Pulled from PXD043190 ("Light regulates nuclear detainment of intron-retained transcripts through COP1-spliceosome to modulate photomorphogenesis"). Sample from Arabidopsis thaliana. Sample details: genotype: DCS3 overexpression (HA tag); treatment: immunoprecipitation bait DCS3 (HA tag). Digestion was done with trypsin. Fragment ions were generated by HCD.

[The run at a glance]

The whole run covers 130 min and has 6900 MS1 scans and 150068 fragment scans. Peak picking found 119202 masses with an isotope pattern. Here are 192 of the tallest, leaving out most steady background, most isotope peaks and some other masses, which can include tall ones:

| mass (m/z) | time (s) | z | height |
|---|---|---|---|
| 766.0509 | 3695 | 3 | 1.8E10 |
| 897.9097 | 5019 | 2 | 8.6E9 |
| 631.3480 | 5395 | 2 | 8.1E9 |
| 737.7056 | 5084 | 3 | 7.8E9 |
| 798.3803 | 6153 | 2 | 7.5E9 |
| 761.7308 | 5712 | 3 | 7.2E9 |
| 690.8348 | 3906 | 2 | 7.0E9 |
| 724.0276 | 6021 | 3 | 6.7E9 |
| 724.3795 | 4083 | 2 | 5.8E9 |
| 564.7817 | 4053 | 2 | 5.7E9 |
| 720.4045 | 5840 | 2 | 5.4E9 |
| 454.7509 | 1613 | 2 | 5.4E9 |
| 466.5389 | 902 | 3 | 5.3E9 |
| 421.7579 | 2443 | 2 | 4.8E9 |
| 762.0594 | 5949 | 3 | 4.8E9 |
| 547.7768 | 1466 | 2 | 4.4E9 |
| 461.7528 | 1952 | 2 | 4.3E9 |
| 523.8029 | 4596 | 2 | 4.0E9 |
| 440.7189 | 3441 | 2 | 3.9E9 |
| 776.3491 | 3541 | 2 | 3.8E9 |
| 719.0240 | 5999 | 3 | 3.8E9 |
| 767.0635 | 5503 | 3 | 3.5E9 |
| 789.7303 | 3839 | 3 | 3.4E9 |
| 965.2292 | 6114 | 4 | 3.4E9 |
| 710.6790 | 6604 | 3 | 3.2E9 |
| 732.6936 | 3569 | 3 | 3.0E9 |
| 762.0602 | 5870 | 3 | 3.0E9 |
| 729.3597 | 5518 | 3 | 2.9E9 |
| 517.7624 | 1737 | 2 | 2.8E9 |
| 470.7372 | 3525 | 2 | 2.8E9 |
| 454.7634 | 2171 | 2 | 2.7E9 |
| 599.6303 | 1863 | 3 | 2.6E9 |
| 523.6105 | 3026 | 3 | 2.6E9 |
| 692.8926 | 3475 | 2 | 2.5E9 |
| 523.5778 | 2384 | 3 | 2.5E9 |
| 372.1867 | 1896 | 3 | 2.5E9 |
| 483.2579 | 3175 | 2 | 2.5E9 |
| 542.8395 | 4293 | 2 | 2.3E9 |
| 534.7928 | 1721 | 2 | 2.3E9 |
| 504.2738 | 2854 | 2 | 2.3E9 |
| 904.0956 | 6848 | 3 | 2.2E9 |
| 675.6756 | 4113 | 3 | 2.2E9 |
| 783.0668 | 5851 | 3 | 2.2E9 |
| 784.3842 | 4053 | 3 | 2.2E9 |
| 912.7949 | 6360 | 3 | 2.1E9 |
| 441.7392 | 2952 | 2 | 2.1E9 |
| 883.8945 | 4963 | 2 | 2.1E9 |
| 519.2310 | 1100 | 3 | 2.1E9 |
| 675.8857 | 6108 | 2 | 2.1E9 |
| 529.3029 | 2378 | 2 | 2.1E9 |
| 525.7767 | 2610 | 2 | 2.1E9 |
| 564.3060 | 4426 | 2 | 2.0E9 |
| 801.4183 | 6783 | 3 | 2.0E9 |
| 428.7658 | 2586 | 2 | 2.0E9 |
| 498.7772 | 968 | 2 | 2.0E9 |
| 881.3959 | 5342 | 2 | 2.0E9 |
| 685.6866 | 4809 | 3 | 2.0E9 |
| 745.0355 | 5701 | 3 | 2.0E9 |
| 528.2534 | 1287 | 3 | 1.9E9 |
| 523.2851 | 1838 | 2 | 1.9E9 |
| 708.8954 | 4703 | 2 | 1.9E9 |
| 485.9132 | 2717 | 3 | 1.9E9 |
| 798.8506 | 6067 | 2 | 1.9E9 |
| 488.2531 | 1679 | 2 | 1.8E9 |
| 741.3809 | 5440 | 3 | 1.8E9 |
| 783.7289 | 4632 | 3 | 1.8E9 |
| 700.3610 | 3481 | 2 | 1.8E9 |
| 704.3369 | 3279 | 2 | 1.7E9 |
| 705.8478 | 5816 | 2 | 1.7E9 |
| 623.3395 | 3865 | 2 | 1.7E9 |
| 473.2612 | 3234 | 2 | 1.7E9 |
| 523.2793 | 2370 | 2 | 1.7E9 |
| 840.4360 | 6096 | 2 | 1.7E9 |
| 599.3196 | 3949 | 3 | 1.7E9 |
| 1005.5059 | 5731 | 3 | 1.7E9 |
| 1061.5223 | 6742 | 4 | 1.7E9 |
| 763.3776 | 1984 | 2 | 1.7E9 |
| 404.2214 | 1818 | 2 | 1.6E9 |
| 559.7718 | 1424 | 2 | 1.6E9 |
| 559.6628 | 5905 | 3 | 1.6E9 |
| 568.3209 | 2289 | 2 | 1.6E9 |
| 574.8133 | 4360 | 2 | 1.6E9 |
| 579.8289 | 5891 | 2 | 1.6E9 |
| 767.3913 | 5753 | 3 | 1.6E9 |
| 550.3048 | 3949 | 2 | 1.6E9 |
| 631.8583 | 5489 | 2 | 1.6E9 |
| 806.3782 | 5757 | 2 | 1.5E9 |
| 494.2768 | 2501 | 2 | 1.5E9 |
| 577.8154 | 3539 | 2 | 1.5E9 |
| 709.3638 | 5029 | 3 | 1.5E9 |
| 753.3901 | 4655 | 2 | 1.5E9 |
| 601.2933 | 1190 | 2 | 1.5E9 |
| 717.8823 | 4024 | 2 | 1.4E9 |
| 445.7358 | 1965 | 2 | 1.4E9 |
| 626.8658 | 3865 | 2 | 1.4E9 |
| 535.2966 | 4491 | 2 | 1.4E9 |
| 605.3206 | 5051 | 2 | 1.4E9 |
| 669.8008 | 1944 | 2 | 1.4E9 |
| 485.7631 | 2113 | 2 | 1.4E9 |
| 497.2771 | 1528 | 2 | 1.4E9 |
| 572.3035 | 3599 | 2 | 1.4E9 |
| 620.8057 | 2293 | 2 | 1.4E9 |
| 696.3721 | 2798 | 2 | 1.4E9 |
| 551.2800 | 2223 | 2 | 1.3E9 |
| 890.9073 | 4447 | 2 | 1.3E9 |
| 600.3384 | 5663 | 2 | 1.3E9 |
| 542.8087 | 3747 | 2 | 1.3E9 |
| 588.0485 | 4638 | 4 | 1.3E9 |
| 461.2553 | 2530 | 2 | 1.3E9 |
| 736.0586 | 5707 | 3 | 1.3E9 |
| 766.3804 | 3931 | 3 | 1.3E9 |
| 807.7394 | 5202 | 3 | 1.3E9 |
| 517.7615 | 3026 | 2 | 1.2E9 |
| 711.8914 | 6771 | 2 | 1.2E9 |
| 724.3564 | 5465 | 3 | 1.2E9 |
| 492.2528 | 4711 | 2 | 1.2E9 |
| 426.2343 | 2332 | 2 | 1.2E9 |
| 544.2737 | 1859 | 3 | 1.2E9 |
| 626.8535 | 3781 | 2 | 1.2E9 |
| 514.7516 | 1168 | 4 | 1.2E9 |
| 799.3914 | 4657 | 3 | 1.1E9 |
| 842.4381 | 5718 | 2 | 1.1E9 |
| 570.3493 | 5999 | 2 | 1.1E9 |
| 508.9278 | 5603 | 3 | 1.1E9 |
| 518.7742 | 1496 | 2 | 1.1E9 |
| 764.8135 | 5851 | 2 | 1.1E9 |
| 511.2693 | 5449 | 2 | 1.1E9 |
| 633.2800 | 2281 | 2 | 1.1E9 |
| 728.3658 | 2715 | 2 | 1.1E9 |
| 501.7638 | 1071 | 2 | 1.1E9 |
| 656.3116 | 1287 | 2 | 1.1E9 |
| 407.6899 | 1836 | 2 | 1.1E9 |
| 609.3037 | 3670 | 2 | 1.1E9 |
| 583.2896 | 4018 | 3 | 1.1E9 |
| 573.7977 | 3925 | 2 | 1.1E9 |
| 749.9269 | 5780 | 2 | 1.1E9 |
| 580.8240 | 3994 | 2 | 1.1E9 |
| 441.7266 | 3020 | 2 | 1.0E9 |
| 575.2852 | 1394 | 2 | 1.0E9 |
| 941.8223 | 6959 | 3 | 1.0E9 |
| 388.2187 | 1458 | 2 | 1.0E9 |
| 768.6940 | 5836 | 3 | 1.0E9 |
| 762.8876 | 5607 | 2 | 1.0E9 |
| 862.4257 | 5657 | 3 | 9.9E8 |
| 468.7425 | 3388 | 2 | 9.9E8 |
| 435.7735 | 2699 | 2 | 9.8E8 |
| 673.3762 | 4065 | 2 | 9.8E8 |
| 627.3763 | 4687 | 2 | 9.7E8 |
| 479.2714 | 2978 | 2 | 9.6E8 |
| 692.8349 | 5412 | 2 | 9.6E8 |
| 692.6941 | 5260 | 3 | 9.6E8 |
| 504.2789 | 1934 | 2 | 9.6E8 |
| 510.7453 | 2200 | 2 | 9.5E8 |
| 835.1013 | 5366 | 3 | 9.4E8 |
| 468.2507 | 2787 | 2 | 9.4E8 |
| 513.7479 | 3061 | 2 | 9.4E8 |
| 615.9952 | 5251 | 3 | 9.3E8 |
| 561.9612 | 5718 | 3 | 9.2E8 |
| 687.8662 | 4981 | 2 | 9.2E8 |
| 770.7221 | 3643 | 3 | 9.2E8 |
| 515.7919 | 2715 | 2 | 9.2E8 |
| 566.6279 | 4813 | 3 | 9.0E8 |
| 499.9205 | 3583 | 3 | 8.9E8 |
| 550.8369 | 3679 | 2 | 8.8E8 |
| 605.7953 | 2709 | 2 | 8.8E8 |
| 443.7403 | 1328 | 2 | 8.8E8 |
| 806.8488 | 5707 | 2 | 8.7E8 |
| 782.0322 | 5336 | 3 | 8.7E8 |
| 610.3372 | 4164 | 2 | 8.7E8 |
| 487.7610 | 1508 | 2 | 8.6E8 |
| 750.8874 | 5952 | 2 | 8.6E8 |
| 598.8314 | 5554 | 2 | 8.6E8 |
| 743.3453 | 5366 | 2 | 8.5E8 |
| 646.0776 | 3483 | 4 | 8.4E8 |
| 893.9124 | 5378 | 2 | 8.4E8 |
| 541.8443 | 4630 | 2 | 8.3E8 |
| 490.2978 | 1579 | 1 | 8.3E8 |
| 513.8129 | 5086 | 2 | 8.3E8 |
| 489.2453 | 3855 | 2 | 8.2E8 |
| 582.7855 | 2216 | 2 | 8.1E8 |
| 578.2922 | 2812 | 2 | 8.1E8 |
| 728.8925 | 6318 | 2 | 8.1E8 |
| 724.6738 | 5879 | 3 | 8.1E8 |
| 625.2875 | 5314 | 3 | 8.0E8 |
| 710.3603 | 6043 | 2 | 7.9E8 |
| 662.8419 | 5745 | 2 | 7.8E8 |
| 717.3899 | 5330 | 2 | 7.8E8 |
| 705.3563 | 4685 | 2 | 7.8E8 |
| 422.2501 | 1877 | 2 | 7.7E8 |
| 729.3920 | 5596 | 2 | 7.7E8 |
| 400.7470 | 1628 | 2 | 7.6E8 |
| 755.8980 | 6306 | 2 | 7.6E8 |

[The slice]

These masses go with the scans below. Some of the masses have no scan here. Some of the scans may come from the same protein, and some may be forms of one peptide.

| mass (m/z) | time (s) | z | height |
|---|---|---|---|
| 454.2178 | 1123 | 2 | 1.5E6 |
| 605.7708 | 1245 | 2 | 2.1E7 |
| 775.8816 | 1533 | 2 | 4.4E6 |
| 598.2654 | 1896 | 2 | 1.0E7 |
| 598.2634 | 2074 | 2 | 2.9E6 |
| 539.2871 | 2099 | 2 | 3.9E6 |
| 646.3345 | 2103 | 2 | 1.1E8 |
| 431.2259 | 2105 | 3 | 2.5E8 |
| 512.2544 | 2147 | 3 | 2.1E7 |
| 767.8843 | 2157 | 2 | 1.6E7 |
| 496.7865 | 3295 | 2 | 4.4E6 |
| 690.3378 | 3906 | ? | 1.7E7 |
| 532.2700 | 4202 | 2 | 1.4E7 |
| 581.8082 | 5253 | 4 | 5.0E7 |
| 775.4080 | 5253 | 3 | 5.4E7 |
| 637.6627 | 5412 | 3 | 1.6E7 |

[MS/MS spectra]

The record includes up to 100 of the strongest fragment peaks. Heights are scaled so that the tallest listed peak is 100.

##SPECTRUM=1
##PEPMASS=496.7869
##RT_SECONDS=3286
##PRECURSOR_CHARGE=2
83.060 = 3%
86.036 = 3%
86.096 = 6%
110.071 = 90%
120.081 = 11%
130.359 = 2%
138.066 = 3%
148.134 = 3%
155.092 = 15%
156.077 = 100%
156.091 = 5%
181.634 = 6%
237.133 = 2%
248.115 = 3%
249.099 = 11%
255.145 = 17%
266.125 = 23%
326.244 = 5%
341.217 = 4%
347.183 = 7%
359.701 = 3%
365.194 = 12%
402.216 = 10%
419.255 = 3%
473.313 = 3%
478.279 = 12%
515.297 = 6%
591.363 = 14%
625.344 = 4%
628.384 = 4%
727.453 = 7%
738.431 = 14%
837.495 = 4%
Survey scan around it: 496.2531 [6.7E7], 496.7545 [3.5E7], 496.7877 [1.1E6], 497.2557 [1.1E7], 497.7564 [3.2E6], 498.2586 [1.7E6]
Explained peaks: 156.077 -> y1 +H, 255.145 -> y2 +V, 402.216 -> y3 +F, 515.297 -> y4 +I, 628.384 -> y5 +L, 727.453 -> y6 +V, 266.125 -> b2 +HQ, 365.194 -> b3 +V, 478.279 -> b4 +L, 591.363 -> b5 +I, 738.431 -> b6 +F, 837.495 -> b7 +V, 419.255 -> b7^2, 138.066 -> y1-18, 237.133 -> y2-18, 248.115 -> b2-18, 249.099 -> b2-17, 347.183 -> b3-18, 326.244 -> VLI internal, 341.217 -> QVL internal, 473.313 -> VLIF internal, 86.096 -> immonium L/I, 110.071 -> immonium H, 120.081 -> immonium F
Putative peptide: HQVLIFVH
Chance of being right: 99%
Protein: DExH-box ATP-dependent RNA helicase DExH12 (BRR2A, Q9SYP1) (or a close relative)

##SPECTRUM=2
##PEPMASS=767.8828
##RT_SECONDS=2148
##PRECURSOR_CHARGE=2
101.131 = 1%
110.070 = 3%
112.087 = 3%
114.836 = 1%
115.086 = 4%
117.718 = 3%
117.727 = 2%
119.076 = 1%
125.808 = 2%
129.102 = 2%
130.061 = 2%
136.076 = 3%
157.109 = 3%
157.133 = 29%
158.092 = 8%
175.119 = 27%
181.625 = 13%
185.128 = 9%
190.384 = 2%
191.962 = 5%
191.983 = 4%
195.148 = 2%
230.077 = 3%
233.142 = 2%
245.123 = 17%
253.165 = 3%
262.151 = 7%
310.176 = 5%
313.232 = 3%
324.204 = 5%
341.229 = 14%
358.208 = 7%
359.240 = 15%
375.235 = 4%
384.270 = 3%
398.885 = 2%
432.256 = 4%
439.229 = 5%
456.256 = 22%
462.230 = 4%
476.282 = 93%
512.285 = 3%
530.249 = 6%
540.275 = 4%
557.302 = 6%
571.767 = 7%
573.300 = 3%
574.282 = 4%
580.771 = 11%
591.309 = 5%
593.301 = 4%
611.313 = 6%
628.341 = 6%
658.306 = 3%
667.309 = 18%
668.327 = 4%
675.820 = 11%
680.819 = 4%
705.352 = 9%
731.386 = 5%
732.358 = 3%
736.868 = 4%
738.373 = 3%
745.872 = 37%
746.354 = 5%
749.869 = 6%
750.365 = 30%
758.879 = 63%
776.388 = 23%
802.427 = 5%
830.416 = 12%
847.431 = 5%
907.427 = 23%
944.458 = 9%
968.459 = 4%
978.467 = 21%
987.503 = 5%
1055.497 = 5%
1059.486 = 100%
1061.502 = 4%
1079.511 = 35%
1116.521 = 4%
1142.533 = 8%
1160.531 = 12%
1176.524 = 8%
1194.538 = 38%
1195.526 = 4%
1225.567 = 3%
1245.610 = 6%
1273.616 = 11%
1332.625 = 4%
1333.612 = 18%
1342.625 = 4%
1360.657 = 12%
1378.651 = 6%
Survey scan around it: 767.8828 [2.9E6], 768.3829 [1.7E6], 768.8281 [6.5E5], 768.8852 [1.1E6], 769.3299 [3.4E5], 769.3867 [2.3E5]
Explained peaks: 175.119 -> y1 +R, 262.151 -> y2 +S, 375.235 -> y3 +L, 476.282 -> y4 +T, 591.309 -> y5 +D, 705.352 -> y6 +N, 776.388 -> y7 +A, 907.427 -> y8 +M, 978.467 -> y9 +A, 1079.511 -> y10 +T, 1194.538 -> y11 +D, 675.820 -> y12^2 +R, 185.128 -> b2 +AI, 341.229 -> b3 +R, 456.256 -> b4 +D, 557.302 -> b5 +T, 628.341 -> b6 +A, 830.416 -> b8 +MA, 944.458 -> b9 +N, 1059.486 -> b10 +D, 530.249 -> b10^2, 1160.531 -> b11 +T, 580.771 -> b11^2, 1273.616 -> b12 +L, 1360.657 -> b13 +S, 157.109 -> y1-18, 158.092 -> y1-17, 245.123 -> y2-17, 358.208 -> y3-17, 573.300 -> y5-18, 574.282 -> y5-17, 1061.502 -> y10-18, 1176.524 -> y11-18, 1332.625 -> y12-18, 1333.612 -> y12-17, 667.309 -> y12-17^2, 324.204 -> b3-17, 439.229 -> b4-17, 540.275 -> b5-17, 611.313 -> b6-17, 1142.533 -> b11-18, 571.767 -> b11-18^2, 157.133 -> a2, 313.232 -> a3, 802.427 -> a8, 758.879 -> prec-18^2, 230.077 -> ND internal, 112.087 -> immonium R-17
Putative peptide: AIRDTAMANDTLSR
Chance of being right: 99%
Protein: DExH-box ATP-dependent RNA helicase DExH12 (BRR2A, Q9SYP1) (or a close relative)

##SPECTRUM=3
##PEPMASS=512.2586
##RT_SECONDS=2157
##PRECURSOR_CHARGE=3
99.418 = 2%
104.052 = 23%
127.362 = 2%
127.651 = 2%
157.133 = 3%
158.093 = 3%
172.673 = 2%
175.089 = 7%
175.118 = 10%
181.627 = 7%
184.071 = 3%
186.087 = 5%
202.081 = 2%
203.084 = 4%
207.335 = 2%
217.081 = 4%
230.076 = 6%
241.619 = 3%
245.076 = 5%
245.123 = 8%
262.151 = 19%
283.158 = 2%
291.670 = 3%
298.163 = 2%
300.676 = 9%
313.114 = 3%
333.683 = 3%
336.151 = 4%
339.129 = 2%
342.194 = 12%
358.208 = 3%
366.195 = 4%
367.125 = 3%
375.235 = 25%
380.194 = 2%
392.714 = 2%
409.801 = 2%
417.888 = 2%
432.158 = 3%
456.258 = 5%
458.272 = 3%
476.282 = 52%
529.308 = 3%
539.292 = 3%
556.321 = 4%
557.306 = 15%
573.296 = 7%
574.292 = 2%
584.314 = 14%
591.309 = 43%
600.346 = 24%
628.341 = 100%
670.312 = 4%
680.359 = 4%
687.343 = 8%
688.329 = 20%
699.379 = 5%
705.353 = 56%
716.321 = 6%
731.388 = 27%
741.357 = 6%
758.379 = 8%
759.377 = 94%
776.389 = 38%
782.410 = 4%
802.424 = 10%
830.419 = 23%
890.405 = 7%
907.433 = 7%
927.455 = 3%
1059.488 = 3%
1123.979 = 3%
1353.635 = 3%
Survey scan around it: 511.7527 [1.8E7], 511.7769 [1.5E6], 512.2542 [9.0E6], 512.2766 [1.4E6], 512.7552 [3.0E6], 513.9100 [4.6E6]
Same neutral mass as scan 2, in a different charge state and at about the same time. Recurring here: scan 2's y1, y2, y3, y4, y5, y6, y7 and y8.
Explained peaks: 175.118 -> y1 +R, 262.151 -> y2 +S, 375.235 -> y3 +L, 476.282 -> y4 +T, 591.309 -> y5 +D, 705.353 -> y6 +N, 776.389 -> y7 +A, 907.433 -> y8 +M, 456.258 -> b4, 557.306 -> b5 +T, 628.341 -> b6 +A, 759.377 -> b7 +M, 380.194 -> b7^2, 830.419 -> b8 +A, 1059.488 -> b10 +ND, 158.093 -> y1-17, 245.123 -> y2-17, 358.208 -> y3-17, 458.272 -> y4-18, 573.296 -> y5-18, 687.343 -> y6-18, 688.329 -> y6-17, 758.379 -> y7-18, 890.405 -> y8-17, 539.292 -> b5-18, 157.133 -> a2, 529.308 -> a5, 600.346 -> a6, 731.388 -> a7, 802.424 -> a8, 175.089 -> AM-28 internal, 186.087 -> AN internal, 202.081 -> ND-28 internal, 203.084 -> AM internal, 217.081 -> DT internal, 230.076 -> ND internal, 432.158 -> MAND internal, 104.052 -> immonium M
Putative peptide: AIRDTAMANDTLSR
Chance of being right: 99%
Protein: DExH-box ATP-dependent RNA helicase DExH12 (BRR2A, Q9SYP1) (or a close relative)

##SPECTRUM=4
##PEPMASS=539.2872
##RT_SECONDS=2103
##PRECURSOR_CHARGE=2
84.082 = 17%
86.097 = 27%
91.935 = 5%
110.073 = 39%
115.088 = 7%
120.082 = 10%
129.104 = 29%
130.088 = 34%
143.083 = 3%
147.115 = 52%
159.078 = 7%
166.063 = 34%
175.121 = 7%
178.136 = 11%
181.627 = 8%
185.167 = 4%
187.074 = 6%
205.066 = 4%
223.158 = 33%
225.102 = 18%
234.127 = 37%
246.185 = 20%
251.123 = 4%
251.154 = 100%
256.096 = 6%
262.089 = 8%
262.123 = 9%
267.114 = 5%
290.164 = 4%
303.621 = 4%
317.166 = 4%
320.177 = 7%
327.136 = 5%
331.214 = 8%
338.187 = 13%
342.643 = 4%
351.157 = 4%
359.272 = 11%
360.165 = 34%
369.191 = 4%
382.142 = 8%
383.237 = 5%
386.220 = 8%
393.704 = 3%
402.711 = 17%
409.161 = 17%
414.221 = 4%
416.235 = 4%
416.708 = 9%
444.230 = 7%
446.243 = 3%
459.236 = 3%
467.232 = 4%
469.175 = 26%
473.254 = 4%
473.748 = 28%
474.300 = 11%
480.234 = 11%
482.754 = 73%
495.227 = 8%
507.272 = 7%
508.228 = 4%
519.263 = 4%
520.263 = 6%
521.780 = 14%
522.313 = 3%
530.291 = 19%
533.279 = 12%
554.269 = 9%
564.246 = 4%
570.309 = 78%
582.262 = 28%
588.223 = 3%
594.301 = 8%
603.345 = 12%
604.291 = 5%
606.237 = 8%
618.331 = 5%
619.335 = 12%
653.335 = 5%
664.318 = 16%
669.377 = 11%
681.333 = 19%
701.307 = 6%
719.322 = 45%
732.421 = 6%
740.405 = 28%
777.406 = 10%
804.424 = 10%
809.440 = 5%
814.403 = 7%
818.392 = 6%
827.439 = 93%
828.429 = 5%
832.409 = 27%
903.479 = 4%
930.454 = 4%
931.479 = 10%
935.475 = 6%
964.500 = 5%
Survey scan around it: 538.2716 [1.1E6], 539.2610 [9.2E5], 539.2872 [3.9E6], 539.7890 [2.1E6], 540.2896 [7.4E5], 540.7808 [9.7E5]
Explained peaks: 147.115 -> y1 +K, 246.185 -> y2 +V, 359.272 -> y3 +I, 474.300 -> y4 +D, 603.345 -> y5 +E, 740.405 -> y6 +H, 827.439 -> y7 +S, 414.221 -> y7^2, 964.500 -> y8 +H, 482.754 -> y8^2, 251.154 -> b2 +LH, 338.187 -> b3 +S, 604.291 -> b5 +HE, 719.322 -> b6 +D, 360.165 -> b6^2, 832.409 -> b7 +I, 416.708 -> b7^2, 931.479 -> b8 +V, 129.104 -> y1-18, 130.088 -> y1-17, 473.748 -> y8-18^2, 320.177 -> b3-18, 701.307 -> b6-18, 351.157 -> b6-18^2, 814.403 -> b7-18, 223.158 -> a2, 903.479 -> a8, 530.291 -> prec-18^2, 225.102 -> HS internal, 267.114 -> HE internal, 382.142 -> HED internal, 469.175 -> SHED internal, 495.227 -> HEDI internal, 84.082 -> immonium K-17, 86.097 -> immonium L/I, 110.073 -> immonium H
Putative peptide: LHSHEDIVK
Chance of being right: 99%
Protein: DExH-box ATP-dependent RNA helicase DExH12 (BRR2A, Q9SYP1)

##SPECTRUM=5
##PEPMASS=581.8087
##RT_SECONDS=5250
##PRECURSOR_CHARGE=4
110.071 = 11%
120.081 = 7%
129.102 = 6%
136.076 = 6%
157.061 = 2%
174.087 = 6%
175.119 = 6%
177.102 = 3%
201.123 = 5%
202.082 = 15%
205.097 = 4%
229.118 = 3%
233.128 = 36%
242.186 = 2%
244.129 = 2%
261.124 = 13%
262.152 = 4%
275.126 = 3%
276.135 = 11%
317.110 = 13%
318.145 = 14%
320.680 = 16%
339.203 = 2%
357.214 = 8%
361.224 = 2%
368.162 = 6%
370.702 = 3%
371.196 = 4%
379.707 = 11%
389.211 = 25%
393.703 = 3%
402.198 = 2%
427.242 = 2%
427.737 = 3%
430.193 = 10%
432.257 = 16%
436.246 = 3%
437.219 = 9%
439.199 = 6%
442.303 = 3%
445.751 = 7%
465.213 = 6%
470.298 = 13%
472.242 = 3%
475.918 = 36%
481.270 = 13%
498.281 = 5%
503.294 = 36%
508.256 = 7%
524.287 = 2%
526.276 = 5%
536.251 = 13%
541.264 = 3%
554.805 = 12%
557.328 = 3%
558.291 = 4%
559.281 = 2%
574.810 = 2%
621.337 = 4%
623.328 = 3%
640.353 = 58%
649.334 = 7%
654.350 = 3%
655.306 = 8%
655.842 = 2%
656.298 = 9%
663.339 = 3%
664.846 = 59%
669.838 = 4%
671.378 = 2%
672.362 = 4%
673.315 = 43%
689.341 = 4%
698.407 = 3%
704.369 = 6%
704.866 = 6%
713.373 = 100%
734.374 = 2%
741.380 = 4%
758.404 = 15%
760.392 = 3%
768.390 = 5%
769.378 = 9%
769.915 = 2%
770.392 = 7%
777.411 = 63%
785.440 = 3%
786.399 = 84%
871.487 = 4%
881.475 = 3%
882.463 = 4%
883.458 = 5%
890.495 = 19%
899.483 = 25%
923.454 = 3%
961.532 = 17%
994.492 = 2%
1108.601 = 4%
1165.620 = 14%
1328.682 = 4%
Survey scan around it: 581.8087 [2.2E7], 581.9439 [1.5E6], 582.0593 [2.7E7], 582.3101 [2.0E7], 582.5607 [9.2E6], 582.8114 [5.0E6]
Explained peaks: 175.119 -> y1 +R, 262.152 -> y2 +S, 432.257 -> y4 +GL, 503.294 -> y5 +A, 640.353 -> y6 +H, 320.680 -> y6^2, 777.411 -> y7 +H, 389.211 -> y7^2, 890.495 -> y8 +I, 445.751 -> y8^2, 961.532 -> y9 +A, 481.270 -> y9^2, 1108.601 -> y10 +F, 554.805 -> y10^2, 1165.620 -> y11 +G, 1328.682 -> y12 +Y, 664.846 -> y12^2, 713.373 -> y13^2 +P, 475.918 -> y13^3, 769.915 -> y14^2 +L, 202.082 -> b2 +NS, 317.110 -> b3 +D, 430.193 -> b4 +L, 558.291 -> b5 +K, 673.315 -> b6 +D, 786.399 -> b7 +I, 393.703 -> b7^2, 899.483 -> b8 +L, 623.328 -> y6-17, 760.392 -> y7-17, 655.842 -> y12-18^2, 704.369 -> y13-18^2, 704.866 -> y13-17^2, 541.264 -> b5-17, 655.306 -> b6-18, 768.390 -> b7-18, 769.378 -> b7-17, 881.475 -> b8-18, 882.463 -> b8-17, 174.087 -> a2, 402.198 -> a4, 758.404 -> a7, 871.487 -> a8, 177.102 -> GF-28 internal, 201.123 -> LS internal, 205.097 -> GF internal, 229.118 -> DL internal, 233.128 -> PY-28 internal, 242.186 -> LK internal, 244.129 -> KD internal, 261.124 -> PY internal, 275.126 -> HH internal, 276.135 -> GFA internal, 318.145 -> PYG internal, 357.214 -> DLK internal, 368.162 -> YGF internal, 439.199 -> YGFA internal, 465.213 -> PYGF internal, 470.298 -> LKDI internal, 472.242 -> DLKD internal, 536.251 -> PYGFA internal, 649.334 -> PYGFAI internal, 110.071 -> immonium H, 120.081 -> immonium F, 136.076 -> immonium Y
Putative peptide: NSDLKDILPYGFAIHHAGLSR
Chance of being right: 99%
Protein: DExH-box ATP-dependent RNA helicase DExH12 (BRR2A, Q9SYP1)

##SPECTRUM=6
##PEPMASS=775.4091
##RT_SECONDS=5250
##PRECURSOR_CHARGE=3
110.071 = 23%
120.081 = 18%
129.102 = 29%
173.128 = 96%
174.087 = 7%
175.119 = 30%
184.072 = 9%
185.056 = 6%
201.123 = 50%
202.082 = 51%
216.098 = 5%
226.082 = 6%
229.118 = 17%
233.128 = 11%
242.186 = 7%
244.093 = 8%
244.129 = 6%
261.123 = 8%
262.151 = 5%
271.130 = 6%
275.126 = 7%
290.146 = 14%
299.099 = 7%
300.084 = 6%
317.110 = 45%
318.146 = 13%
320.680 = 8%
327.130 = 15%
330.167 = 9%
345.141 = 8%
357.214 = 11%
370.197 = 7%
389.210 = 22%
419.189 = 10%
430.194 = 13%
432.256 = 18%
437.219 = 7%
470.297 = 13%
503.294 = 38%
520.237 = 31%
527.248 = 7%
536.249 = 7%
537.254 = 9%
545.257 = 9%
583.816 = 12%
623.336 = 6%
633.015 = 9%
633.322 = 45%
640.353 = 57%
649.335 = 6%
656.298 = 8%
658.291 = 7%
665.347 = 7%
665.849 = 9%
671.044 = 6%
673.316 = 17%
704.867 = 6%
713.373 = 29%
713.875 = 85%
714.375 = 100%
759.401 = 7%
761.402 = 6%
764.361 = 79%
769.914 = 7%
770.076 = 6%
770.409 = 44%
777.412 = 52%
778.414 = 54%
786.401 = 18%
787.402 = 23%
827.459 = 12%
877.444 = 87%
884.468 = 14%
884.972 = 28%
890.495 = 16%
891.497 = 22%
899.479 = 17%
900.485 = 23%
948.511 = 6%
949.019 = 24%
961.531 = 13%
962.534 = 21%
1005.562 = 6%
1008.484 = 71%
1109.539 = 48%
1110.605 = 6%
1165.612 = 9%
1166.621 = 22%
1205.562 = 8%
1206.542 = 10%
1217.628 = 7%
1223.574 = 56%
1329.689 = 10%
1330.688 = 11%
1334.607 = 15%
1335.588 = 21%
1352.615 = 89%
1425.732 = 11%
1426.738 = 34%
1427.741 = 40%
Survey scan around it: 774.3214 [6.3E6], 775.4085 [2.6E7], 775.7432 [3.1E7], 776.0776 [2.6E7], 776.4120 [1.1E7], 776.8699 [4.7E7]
Same neutral mass as scan 5, at another charge and at about the same time. Recurring here: that scan's y6^2, y7, y7^2, y8, y9, y11, y13^2 and y14^2.
Explained peaks: 175.119 -> y1 +R, 262.151 -> y2 +S, 432.256 -> y4 +GL, 503.294 -> y5 +A, 640.353 -> y6 +H, 320.680 -> y6^2, 777.412 -> y7 +H, 389.210 -> y7^2, 890.495 -> y8 +I, 961.531 -> y9 +A, 1165.612 -> y11 +GF, 1425.732 -> y13 +PY, 713.373 -> y13^2, 769.914 -> y14^2 +L, 202.082 -> b2 +NS, 317.110 -> b3 +D, 430.194 -> b4 +L, 673.316 -> b6 +KD, 786.401 -> b7 +I, 899.479 -> b8 +L, 759.401 -> y7-18, 761.402 -> y14-17^2, 184.072 -> b2-18, 185.056 -> b2-17, 299.099 -> b3-18, 300.084 -> b3-17, 174.087 -> a2, 318.146 -> PYG internal, 357.214 -> DLK internal, 470.297 -> LKDI internal, 536.249 -> PYGFA internal, 649.335 -> PYGFAI internal, 110.071 -> immonium H, 120.081 -> immonium F
Putative peptide: NSDLKDILPYGFAIHHAGLSR
Chance of being right: 99%
Protein: DExH-box ATP-dependent RNA helicase DExH12 (BRR2A, Q9SYP1)

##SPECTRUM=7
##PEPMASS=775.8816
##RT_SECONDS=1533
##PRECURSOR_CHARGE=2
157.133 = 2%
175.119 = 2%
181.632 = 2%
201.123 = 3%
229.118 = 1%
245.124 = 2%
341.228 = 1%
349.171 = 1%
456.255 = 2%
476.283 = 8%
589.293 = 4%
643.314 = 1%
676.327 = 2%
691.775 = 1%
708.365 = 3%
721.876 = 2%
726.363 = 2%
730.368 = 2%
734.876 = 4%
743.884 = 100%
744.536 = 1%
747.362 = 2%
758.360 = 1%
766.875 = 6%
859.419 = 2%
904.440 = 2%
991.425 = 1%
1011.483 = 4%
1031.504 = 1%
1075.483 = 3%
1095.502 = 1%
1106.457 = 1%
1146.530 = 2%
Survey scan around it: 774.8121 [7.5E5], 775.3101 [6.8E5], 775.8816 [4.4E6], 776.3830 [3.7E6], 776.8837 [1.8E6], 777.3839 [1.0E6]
Against scan 3, the neutral mass is about 15.99 Da heavier. Recurring here: that scan's b4, y1 and y4. Moved by the same mass: scan 3's b10 to 1075.483.
Explained peaks: 175.119 -> y1 +R, 476.283 -> y4 +TLS, 1095.502 -> y10, 341.228 -> b3 +AIR, 456.255 -> b4 +D, 1075.483 -> b10, 245.124 -> y2-17, 859.419 -> y8-64, 1031.504 -> y10-64, 1146.530 -> y11-64, 1011.483 -> b10-64, 157.133 -> a2, 743.884 -> prec-64^2, 766.875 -> prec-18^2
Putative peptide: AIRDTAM[+15.9949]ANDTLSR
Chance of being right: 90%
Protein: DExH-box ATP-dependent RNA helicase DExH12 (BRR2A, Q9SYP1) (or a close relative)

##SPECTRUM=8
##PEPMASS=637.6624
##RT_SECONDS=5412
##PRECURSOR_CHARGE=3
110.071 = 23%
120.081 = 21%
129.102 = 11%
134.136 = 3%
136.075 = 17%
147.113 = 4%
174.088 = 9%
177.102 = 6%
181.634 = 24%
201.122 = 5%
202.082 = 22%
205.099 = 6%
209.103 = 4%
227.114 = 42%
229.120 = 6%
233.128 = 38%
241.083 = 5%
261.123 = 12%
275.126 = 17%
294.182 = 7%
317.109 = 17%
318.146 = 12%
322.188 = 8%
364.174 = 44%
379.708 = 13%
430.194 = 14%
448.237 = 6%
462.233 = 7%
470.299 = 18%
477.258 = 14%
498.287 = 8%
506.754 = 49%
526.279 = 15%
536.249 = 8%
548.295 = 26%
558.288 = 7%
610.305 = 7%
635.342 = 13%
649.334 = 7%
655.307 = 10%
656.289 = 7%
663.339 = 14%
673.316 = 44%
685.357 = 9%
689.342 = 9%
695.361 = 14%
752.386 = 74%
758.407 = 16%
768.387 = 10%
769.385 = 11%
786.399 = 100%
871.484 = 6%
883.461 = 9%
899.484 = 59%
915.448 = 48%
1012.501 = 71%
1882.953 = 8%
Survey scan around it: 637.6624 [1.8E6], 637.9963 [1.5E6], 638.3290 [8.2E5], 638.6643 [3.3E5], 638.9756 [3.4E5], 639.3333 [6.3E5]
Against scan 6, the neutral mass is about 413.24 Da lighter. The peaks in common include scan 6's b2, b3, b4, b6, b7 and b8. Shifted by that mass: scan 6's y6 to 227.114 (y2 here), y7 to 364.174 (y3 here), y8 to 477.258 (y4 here), y9 to 548.295 (y5 here), y11 to 752.386 (y7 here).
Explained peaks: 227.114 -> y2 +HA, 364.174 -> y3 +H, 477.258 -> y4 +I, 548.295 -> y5 +A, 695.361 -> y6 +F, 752.386 -> y7 +G, 915.448 -> y8 +Y, 1012.501 -> y9 +P, 506.754 -> y9^2, 202.082 -> b2 +NS, 317.109 -> b3 +D, 430.194 -> b4 +L, 558.288 -> b5 +K, 673.316 -> b6 +D, 786.399 -> b7 +I, 899.484 -> b8 +L, 209.103 -> y2-18, 655.307 -> b6-18, 656.289 -> b6-17, 768.387 -> b7-18, 174.088 -> a2, 758.407 -> a7, 871.484 -> a8, 177.102 -> GF-28 internal, 201.122 -> DL-28 internal, 205.099 -> GF internal, 229.120 -> DL internal, 233.128 -> PY-28 internal, 261.123 -> PY internal, 275.126 -> HH internal, 318.146 -> PYG internal, 322.188 -> AIH internal, 470.299 -> LKDI internal, 536.249 -> PYGFA internal, 649.334 -> PYGFAI internal, 110.071 -> immonium H, 120.081 -> immonium F, 136.075 -> immonium Y
Putative peptide: NSDLKDILPYGFAIHHA
Chance of being right: 99%
Protein: DExH-box ATP-dependent RNA helicase DExH12 (BRR2A, Q9SYP1)

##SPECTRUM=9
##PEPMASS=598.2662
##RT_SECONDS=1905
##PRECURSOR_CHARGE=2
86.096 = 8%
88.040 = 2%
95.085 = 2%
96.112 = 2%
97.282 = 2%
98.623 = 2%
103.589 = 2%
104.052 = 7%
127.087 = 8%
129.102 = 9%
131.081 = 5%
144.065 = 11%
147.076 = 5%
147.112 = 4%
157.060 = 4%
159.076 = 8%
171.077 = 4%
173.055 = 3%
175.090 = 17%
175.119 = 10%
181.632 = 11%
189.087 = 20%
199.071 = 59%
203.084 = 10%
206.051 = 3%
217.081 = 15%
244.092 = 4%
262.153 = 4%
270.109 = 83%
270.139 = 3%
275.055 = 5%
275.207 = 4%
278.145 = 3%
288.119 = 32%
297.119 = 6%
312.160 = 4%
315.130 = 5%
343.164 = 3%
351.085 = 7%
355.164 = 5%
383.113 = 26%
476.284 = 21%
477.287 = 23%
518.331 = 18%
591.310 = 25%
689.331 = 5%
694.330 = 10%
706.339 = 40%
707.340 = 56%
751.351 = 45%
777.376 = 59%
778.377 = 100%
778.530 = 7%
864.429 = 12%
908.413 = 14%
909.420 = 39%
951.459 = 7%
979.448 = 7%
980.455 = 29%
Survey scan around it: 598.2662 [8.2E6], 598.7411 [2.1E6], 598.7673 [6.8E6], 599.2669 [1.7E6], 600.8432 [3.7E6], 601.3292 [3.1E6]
Against scan 2, this peptide measures about 339.23 Da lighter. Shared peaks include that scan's y1, y2, y4 and y5.
Explained peaks: 175.119 -> y1 +R, 262.153 -> y2 +S, 476.284 -> y4 +TL, 591.310 -> y5 +D, 706.339 -> y6 +N[+0.9840], 777.376 -> y7 +A, 908.413 -> y8 +M, 979.448 -> y9 +A, 217.081 -> b2 +DT, 288.119 -> b3 +A, 199.071 -> b2-18, 270.109 -> b3-18, 88.040 -> a1, 189.087 -> a2, 175.090 -> AM-28 internal, 203.084 -> AM internal, 86.096 -> immonium L/I, 104.052 -> immonium M
Putative peptide: DTAMAN[+0.9840]DTLSR
Chance of being right: 99%
Protein: DExH-box ATP-dependent RNA helicase DExH12 (BRR2A, Q9SYP1) (or a close relative)

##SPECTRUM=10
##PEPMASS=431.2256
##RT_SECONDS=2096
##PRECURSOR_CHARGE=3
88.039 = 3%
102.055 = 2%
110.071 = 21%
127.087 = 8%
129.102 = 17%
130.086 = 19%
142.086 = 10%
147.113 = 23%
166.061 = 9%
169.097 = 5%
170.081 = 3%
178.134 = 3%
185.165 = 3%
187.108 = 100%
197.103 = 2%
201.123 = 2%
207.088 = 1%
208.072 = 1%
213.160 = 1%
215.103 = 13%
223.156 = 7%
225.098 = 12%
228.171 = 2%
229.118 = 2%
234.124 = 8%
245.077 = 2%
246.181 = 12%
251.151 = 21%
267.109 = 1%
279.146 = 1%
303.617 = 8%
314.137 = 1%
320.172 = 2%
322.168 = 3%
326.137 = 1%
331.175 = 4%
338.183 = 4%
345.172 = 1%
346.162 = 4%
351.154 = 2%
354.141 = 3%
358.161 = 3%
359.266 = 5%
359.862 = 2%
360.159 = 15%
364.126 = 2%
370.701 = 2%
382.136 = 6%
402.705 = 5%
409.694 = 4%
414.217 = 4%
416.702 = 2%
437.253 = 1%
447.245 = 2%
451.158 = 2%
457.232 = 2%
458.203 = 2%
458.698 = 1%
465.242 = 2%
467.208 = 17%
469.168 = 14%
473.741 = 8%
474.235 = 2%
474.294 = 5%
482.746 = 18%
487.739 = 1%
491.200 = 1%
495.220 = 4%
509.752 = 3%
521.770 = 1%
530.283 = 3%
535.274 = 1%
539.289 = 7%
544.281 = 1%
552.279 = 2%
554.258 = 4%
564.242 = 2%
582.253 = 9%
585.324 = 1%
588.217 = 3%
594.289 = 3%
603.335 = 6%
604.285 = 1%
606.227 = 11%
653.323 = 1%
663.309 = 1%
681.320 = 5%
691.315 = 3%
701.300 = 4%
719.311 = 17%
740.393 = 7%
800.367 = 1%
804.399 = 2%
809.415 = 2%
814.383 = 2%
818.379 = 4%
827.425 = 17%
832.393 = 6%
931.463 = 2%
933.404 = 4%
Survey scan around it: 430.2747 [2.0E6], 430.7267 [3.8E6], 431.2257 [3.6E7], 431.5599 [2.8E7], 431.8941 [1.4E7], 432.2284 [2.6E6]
Against scan 4, this peptide measures about 214.10 Da heavier. Shared peaks include that scan's y2, y3, y4, y5, y6, y7, y7^2 and y8^2. Moved by the same mass, divided by the ion's charge: that scan's b2 to 465.242 (b4 here), b3 to 552.279 (b5 here), b5 to 818.379 (b7 here), b6 to 933.404 (b8 here), b6^2 to 467.208 (b8^2 here).
Explained peaks: 147.113 -> y1 +K, 246.181 -> y2 +V, 359.266 -> y3 +I, 474.294 -> y4 +D, 603.335 -> y5 +E, 740.393 -> y6 +H, 370.701 -> y6^2, 827.425 -> y7 +S, 414.217 -> y7^2, 482.746 -> y8^2 +H, 322.168 -> y8^3, 539.289 -> y9^2 +L, 359.862 -> y9^3, 215.103 -> b2 +DV, 465.242 -> b4 +LH, 552.279 -> b5 +S, 345.172 -> b6^2 +H, 818.379 -> b7 +E, 409.694 -> b7^2, 933.404 -> b8 +D, 467.208 -> b8^2, 129.102 -> y1-18, 130.086 -> y1-17, 228.171 -> y2-18, 585.324 -> y5-18, 809.415 -> y7-18, 473.741 -> y8-18^2, 474.235 -> y8-17^2, 530.283 -> y9-18^2, 800.367 -> b7-18, 458.203 -> b8-18^2, 88.039 -> a1, 187.108 -> a2, 437.253 -> a4, 185.165 -> VL-28 internal, 197.103 -> HS-28 internal, 201.123 -> DI-28 internal, 207.088 -> HS-18 internal, 213.160 -> VL internal, 223.156 -> LH-28 internal, 225.098 -> HS internal, 229.118 -> DI internal, 245.077 -> ED internal, 251.151 -> LH internal, 267.109 -> HE internal, 320.172 -> LHS-18 internal, 338.183 -> LHS internal, 354.141 -> SHE internal, 358.161 -> EDI internal, 364.126 -> HED-18 internal, 382.136 -> HED internal, 457.232 -> EDIV internal, 469.168 -> SHED internal, 491.200 -> HSHE internal, 495.220 -> HEDI internal, 102.055 -> immonium E, 110.071 -> immonium H
Putative peptide: DVLHSHEDIVK
Chance of being right: 99%
Protein: DExH-box ATP-dependent RNA helicase DExH12 (BRR2A, Q9SYP1)

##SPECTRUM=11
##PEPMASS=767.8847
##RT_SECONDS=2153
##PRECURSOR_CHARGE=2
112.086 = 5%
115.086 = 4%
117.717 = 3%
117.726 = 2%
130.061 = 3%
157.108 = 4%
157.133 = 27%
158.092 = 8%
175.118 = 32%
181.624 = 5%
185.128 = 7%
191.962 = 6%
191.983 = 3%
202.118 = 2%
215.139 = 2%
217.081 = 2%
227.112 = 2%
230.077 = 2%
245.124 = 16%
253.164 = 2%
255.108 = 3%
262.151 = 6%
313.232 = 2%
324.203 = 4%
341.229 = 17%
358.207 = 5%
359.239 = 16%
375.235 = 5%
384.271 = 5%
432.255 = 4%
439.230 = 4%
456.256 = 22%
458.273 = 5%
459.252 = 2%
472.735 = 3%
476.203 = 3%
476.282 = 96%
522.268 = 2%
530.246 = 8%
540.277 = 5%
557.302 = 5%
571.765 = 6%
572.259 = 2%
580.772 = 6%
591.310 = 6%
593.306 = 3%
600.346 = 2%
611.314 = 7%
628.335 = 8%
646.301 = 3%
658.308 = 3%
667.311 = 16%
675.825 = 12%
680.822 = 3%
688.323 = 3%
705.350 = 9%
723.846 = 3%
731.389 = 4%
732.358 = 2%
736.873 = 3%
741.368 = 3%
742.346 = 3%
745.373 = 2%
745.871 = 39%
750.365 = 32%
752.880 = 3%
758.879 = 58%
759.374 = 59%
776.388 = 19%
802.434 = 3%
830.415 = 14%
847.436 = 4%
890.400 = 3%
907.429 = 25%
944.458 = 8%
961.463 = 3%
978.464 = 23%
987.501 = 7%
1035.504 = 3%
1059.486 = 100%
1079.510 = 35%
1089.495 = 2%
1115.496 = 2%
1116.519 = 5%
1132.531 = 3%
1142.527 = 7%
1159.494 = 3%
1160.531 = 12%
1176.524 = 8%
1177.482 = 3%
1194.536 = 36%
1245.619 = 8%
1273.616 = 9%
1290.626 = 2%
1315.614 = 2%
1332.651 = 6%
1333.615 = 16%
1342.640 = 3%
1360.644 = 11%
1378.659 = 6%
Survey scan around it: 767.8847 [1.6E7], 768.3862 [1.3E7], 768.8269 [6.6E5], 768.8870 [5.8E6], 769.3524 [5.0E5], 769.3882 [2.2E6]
The same neutral mass as scan 3, at another charge and at about the same time. Recurring here: that scan's y1, y2, y3, y4, y5, y6, y7 and y8.
Explained peaks: 175.118 -> y1 +R, 262.151 -> y2 +S, 375.235 -> y3 +L, 476.282 -> y4 +T, 591.310 -> y5 +D, 705.350 -> y6 +N, 776.388 -> y7 +A, 907.429 -> y8 +M, 978.464 -> y9 +A, 1079.510 -> y10 +T, 1194.536 -> y11 +D, 675.825 -> y12^2 +R, 732.358 -> y13^2 +I, 185.128 -> b2 +AI, 341.229 -> b3 +R, 456.256 -> b4 +D, 557.302 -> b5 +T, 628.335 -> b6 +A, 759.374 -> b7 +M, 830.415 -> b8 +A, 944.458 -> b9 +N, 472.735 -> b9^2, 1059.486 -> b10 +D, 530.246 -> b10^2, 1160.531 -> b11 +T, 580.772 -> b11^2, 1273.616 -> b12 +L, 1360.644 -> b13 +S, 680.822 -> b13^2, 157.108 -> y1-18, 158.092 -> y1-17, 245.124 -> y2-17, 358.207 -> y3-17, 458.273 -> y4-18, 459.252 -> y4-17, 688.323 -> y6-17, 890.400 -> y8-17, 1176.524 -> y11-18, 1333.615 -> y12-17, 667.311 -> y12-17^2, 723.846 -> y13-17^2, 324.203 -> b3-17, 439.230 -> b4-17, 540.277 -> b5-17, 611.314 -> b6-17, 741.368 -> b7-18, 742.346 -> b7-17, 1142.527 -> b11-18, 571.765 -> b11-18^2, 572.259 -> b11-17^2, 1342.640 -> b13-18, 157.133 -> a2, 313.232 -> a3, 600.346 -> a6, 731.389 -> a7, 1132.531 -> a11, 1245.619 -> a12, 1332.651 -> a13, 758.879 -> prec-18^2, 215.139 -> TL internal, 217.081 -> DT internal, 230.077 -> ND internal, 112.086 -> immonium R-17
Putative peptide: AIRDTAMANDTLSR
Chance of being right: 99%
Protein: DExH-box ATP-dependent RNA helicase DExH12 (BRR2A, Q9SYP1) (or a close relative)

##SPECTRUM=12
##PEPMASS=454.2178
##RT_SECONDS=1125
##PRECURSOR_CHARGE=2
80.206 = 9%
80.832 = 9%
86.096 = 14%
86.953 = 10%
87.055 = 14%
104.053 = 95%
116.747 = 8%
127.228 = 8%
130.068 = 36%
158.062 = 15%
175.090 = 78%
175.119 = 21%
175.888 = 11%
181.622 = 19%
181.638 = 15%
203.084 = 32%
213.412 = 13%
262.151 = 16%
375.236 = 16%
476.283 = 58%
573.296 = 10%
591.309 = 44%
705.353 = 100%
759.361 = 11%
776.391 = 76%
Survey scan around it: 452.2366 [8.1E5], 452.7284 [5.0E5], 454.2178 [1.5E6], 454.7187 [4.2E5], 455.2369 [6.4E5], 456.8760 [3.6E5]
Compared with scan 2, the neutral mass is about 627.33 Da lighter. Shared peaks include that scan's y1, y2, y3, y4, y5, y6 and y7. Shifted by that mass: that scan's b8 to 203.084 (b2 here).
Explained peaks: 175.119 -> y1 +R, 262.151 -> y2 +S, 375.236 -> y3 +L, 476.283 -> y4 +T, 591.309 -> y5 +D, 705.353 -> y6 +N, 776.391 -> y7 +A, 203.084 -> b2 +MA, 573.296 -> y5-18, 759.361 -> y7-17, 175.090 -> a2, 86.096 -> immonium L/I, 87.055 -> immonium N, 104.053 -> immonium M
Putative peptide: MANDTLSR
Chance of being right: 99%
Protein: DExH-box ATP-dependent RNA helicase DExH12 (BRR2A, Q9SYP1) (or a close relative)

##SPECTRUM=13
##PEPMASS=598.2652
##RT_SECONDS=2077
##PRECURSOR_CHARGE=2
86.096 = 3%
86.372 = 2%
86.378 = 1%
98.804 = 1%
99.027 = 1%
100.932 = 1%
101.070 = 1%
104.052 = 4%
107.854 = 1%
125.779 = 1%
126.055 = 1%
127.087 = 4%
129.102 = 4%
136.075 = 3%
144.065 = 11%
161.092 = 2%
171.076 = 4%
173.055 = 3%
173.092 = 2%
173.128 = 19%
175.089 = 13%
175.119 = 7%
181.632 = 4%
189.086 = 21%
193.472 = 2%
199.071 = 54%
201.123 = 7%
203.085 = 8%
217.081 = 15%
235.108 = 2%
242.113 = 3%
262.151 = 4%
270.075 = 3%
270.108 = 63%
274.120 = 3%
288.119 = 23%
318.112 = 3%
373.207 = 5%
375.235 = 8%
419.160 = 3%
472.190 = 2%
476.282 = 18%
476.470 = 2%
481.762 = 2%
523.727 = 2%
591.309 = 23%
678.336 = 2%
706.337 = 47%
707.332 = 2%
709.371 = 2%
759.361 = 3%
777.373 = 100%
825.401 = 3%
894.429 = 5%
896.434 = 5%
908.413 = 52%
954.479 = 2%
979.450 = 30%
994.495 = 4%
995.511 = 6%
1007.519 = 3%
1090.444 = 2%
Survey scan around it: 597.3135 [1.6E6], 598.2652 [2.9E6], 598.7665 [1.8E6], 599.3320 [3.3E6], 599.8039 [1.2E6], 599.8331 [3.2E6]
Same precursor as scan 9, but 3 min later. Recurring here: that scan's y1, y2, y4, y5, y6, y7, y8 and y9.
Explained peaks: 175.119 -> y1 +R, 262.151 -> y2 +S, 375.235 -> y3 +L, 476.282 -> y4 +T, 591.309 -> y5 +D, 706.337 -> y6 +N[+0.9840], 777.373 -> y7 +A, 908.413 -> y8 +M, 979.450 -> y9 +A, 217.081 -> b2 +DT, 288.119 -> b3 +A, 419.160 -> b4 +M, 759.361 -> y7-18, 199.071 -> b2-18, 270.108 -> b3-18, 472.190 -> b5-18, 189.086 -> a2, 173.092 -> TA internal, 173.128 -> LS-28 internal, 175.089 -> AM-28 internal, 201.123 -> LS internal, 203.085 -> AM internal, 274.120 -> AMA internal, 318.112 -> MAN[+0.9840] internal, 86.096 -> immonium L/I, 104.052 -> immonium M
Putative peptide: DTAMAN[+0.9840]DTLSR
Chance of being right: 99%
Protein: DExH-box ATP-dependent RNA helicase DExH12 (BRR2A, Q9SYP1) (or a close relative)

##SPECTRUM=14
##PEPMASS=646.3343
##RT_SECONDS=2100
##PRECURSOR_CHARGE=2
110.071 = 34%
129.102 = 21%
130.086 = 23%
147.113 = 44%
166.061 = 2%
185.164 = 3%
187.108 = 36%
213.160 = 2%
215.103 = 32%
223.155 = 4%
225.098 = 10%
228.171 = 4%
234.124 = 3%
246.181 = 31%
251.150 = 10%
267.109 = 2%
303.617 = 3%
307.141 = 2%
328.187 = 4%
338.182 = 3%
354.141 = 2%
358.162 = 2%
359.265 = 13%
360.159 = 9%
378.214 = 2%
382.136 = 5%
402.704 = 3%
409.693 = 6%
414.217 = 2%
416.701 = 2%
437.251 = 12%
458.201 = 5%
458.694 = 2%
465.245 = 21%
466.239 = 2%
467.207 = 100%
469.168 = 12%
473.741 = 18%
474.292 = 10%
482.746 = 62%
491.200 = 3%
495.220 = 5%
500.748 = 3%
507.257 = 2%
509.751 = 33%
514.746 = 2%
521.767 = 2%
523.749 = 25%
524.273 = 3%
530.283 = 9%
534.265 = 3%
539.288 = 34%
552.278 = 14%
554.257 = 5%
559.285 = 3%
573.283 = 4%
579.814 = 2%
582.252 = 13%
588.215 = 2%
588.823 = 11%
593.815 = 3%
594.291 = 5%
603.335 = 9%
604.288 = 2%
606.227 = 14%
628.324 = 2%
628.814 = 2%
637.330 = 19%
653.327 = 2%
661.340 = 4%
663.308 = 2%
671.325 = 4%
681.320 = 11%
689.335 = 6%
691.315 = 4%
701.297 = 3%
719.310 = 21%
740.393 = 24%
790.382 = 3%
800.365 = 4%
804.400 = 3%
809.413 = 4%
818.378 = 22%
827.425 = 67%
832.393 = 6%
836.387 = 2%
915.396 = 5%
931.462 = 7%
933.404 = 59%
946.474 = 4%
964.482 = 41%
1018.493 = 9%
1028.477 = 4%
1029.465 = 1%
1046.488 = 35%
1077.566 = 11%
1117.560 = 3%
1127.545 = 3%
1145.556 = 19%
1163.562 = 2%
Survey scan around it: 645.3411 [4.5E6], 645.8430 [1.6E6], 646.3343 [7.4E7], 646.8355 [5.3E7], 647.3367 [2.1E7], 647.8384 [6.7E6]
Same neutral mass as scan 10, in a different charge state and at about the same time. Recurring here: that scan's y3, y4, y5, y6, y7, y7^2, y8^2 and y9^2.
Explained peaks: 147.113 -> y1 +K, 246.181 -> y2 +V, 359.265 -> y3 +I, 474.292 -> y4 +D, 603.335 -> y5 +E, 740.393 -> y6 +H, 827.425 -> y7 +S, 414.217 -> y7^2, 964.482 -> y8 +H, 482.746 -> y8^2, 1077.566 -> y9 +L, 539.288 -> y9^2, 588.823 -> y10^2 +V, 215.103 -> b2 +DV, 328.187 -> b3 +L, 465.245 -> b4 +H, 552.278 -> b5 +S, 689.335 -> b6 +H, 818.378 -> b7 +E, 409.693 -> b7^2, 933.404 -> b8 +D, 467.207 -> b8^2, 1046.488 -> b9 +I, 523.749 -> b9^2, 1145.556 -> b10 +V, 573.283 -> b10^2, 129.102 -> y1-18, 130.086 -> y1-17, 228.171 -> y2-18, 809.413 -> y7-18, 946.474 -> y8-18, 473.741 -> y8-18^2, 530.283 -> y9-18^2, 579.814 -> y10-18^2, 534.265 -> b5-18, 671.325 -> b6-18, 800.365 -> b7-18, 915.396 -> b8-18, 458.201 -> b8-18^2, 1028.477 -> b9-18, 514.746 -> b9-18^2, 1127.545 -> b10-18, 187.108 -> a2, 437.251 -> a4, 661.340 -> a6, 790.382 -> a7, 1018.493 -> a9, 1117.560 -> a10, 637.330 -> prec-18^2, 185.164 -> VL-28 internal, 213.160 -> VL internal, 223.155 -> LH-28 internal, 225.098 -> HS internal, 251.150 -> LH internal, 267.109 -> HE internal, 338.182 -> LHS internal, 354.141 -> SHE internal, 358.162 -> EDI internal, 382.136 -> HED internal, 469.168 -> SHED internal, 491.200 -> HSHE internal, 495.220 -> HEDI internal, 110.071 -> immonium H
Putative peptide: DVLHSHEDIVK
Chance of being right: 99%
Protein: DExH-box ATP-dependent RNA helicase DExH12 (BRR2A, Q9SYP1)

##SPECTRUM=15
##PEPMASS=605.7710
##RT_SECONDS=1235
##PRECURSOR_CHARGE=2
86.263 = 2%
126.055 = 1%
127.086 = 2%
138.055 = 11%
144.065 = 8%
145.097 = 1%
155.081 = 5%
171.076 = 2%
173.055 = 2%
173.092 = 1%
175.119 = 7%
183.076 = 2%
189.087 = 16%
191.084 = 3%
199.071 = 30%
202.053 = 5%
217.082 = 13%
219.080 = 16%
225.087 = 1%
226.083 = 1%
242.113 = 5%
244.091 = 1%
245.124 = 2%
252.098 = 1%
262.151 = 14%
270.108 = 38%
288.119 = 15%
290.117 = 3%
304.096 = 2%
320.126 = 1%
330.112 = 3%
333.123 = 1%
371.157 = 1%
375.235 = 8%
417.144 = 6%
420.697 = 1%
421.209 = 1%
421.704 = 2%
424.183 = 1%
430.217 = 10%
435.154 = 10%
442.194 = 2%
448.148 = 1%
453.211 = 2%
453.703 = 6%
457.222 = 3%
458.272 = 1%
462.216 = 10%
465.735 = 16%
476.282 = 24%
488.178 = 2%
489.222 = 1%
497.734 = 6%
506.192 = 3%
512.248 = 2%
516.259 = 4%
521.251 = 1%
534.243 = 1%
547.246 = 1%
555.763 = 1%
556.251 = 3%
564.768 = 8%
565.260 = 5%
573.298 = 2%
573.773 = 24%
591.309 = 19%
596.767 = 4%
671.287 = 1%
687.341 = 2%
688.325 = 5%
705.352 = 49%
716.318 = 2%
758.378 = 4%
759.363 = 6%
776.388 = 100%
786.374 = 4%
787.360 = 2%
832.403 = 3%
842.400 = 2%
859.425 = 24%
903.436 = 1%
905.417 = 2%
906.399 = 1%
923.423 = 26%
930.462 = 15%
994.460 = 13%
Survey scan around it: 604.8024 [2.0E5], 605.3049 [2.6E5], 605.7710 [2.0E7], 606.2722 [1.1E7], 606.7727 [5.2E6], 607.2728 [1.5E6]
Against scan 9, this peptide measures about 15.01 Da heavier. Shared peaks include that scan's b2, b3, y1, y2, y4 and y5. Moved by the same mass: that scan's y8 to 923.423, y9 to 994.460.
Explained peaks: 175.119 -> y1 +R, 262.151 -> y2 +S, 375.235 -> y3 +L, 476.282 -> y4 +T, 591.309 -> y5 +D, 705.352 -> y6 +N, 776.388 -> y7 +A, 923.423 -> y8 +M[+15.9949], 462.216 -> y8^2, 994.460 -> y9 +A, 497.734 -> y9^2, 217.082 -> b2 +DT, 288.119 -> b3 +A, 435.154 -> b4 +M[+15.9949], 506.192 -> b5 +A, 245.124 -> y2-17, 458.272 -> y4-18, 573.298 -> y5-18, 687.341 -> y6-18, 688.325 -> y6-17, 758.378 -> y7-18, 759.363 -> y7-17, 859.425 -> y8-64, 905.417 -> y8-18, 906.399 -> y8-17, 430.217 -> y8-64^2, 453.211 -> y8-18^2, 453.703 -> y8-17^2, 930.462 -> y9-64, 465.735 -> y9-64^2, 489.222 -> y9-17^2, 199.071 -> b2-18, 270.108 -> b3-18, 371.157 -> b4-64, 417.144 -> b4-18, 442.194 -> b5-64, 488.178 -> b5-18, 189.087 -> a2, 573.773 -> prec-64^2, 596.767 -> prec-18^2, 145.097 -> TA-28 internal, 155.081 -> TA-18 internal, 173.092 -> TA internal, 191.084 -> AM[+15.9949]-28 internal, 219.080 -> AM[+15.9949] internal, 290.117 -> AM[+15.9949]A internal, 320.126 -> TAM[+15.9949] internal, 333.123 -> M[+15.9949]AN internal, 448.148 -> M[+15.9949]AND internal
Putative peptide: DTAM[+15.9949]ANDTLSR
Chance of being right: 99%
Protein: DExH-box ATP-dependent RNA helicase DExH12 (BRR2A, Q9SYP1) (or a close relative)

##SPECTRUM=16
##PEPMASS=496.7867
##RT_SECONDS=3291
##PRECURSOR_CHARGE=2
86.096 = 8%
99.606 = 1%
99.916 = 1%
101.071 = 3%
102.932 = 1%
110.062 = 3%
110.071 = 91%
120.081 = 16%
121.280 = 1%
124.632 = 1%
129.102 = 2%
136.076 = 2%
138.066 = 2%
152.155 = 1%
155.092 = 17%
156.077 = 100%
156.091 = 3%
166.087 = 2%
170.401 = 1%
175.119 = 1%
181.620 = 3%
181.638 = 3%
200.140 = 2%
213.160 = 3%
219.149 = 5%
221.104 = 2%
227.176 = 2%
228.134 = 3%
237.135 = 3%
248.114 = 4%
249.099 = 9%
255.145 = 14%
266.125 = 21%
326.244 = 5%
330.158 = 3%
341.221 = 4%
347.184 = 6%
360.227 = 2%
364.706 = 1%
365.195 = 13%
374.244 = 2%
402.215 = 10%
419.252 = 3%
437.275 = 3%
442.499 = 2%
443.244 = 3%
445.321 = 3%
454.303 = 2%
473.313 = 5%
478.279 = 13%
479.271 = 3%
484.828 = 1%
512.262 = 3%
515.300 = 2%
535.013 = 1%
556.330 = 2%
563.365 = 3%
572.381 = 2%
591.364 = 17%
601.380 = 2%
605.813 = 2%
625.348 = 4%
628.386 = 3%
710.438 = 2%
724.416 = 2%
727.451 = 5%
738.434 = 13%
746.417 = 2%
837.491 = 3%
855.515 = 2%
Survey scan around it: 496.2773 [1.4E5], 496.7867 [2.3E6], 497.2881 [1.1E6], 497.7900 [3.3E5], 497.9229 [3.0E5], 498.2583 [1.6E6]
Same precursor as scan 1 and at about the same time. The peaks in common include scan 1's b7, b7^2, y1, y2, y3, y4, y5 and y6.
Explained peaks: 156.077 -> y1 +H, 255.145 -> y2 +V, 402.215 -> y3 +F, 515.300 -> y4 +I, 628.386 -> y5 +L, 727.451 -> y6 +V, 855.515 -> y7 +Q, 266.125 -> b2 +HQ, 365.195 -> b3 +V, 478.279 -> b4 +L, 591.364 -> b5 +I, 738.434 -> b6 +F, 837.491 -> b7 +V, 419.252 -> b7^2, 138.066 -> y1-18, 237.135 -> y2-18, 248.114 -> b2-18, 249.099 -> b2-17, 347.184 -> b3-18, 563.365 -> a5, 710.438 -> a6, 200.140 -> QV-28 internal, 213.160 -> VL internal, 227.176 -> LI internal, 228.134 -> QV internal, 326.244 -> VLI internal, 341.221 -> QVL internal, 360.227 -> IFV internal, 374.244 -> LIF internal, 454.303 -> QVLI internal, 473.313 -> VLIF internal, 86.096 -> immonium L/I, 101.071 -> immonium Q, 110.071 -> immonium H, 120.081 -> immonium F
Putative peptide: HQVLIFVH
Chance of being right: 99%
Protein: DExH-box ATP-dependent RNA helicase DExH12 (BRR2A, Q9SYP1) (or a close relative)

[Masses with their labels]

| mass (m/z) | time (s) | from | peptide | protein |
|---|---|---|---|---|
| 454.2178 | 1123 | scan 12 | MANDTLSR | BRR2A (or a close relative) |
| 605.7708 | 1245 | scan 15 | DTAM[+15.9949]ANDTLSR | BRR2A (or a close relative) |
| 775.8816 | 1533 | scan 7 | AIRDTAM[+15.9949]ANDTLSR | BRR2A (or a close relative) |
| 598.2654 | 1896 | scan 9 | DTAMAN[+0.9840]DTLSR | BRR2A (or a close relative) |
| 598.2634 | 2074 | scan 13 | DTAMAN[+0.9840]DTLSR | BRR2A (or a close relative) |
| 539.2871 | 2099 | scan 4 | LHSHEDIVK | BRR2A |
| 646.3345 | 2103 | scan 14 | DVLHSHEDIVK | BRR2A |
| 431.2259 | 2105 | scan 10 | DVLHSHEDIVK | BRR2A |
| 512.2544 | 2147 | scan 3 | AIRDTAMANDTLSR | BRR2A (or a close relative) |
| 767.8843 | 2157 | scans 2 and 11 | AIRDTAMANDTLSR | BRR2A (or a close relative) |
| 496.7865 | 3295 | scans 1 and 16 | HQVLIFVH | BRR2A (or a close relative) |
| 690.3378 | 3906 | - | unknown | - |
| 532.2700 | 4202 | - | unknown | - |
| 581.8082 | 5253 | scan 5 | NSDLKDILPYGFAIHHAGLSR | BRR2A |
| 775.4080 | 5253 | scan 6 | NSDLKDILPYGFAIHHAGLSR | BRR2A |
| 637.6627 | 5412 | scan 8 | NSDLKDILPYGFAIHHA | BRR2A |

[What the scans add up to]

- Scans 1, 2, 3, 4, 5, 6, 7, 8, 9, 10, 11, 12, 13, 14, 15 and 16: 8 peptides of DExH-box ATP-dependent RNA helicase DExH12 (BRR2A, Q9SYP1). These scans cover residues 743-750, 761-774 and 784-815 of its 2171 residues. 4 of the peptides could also come from a close relative.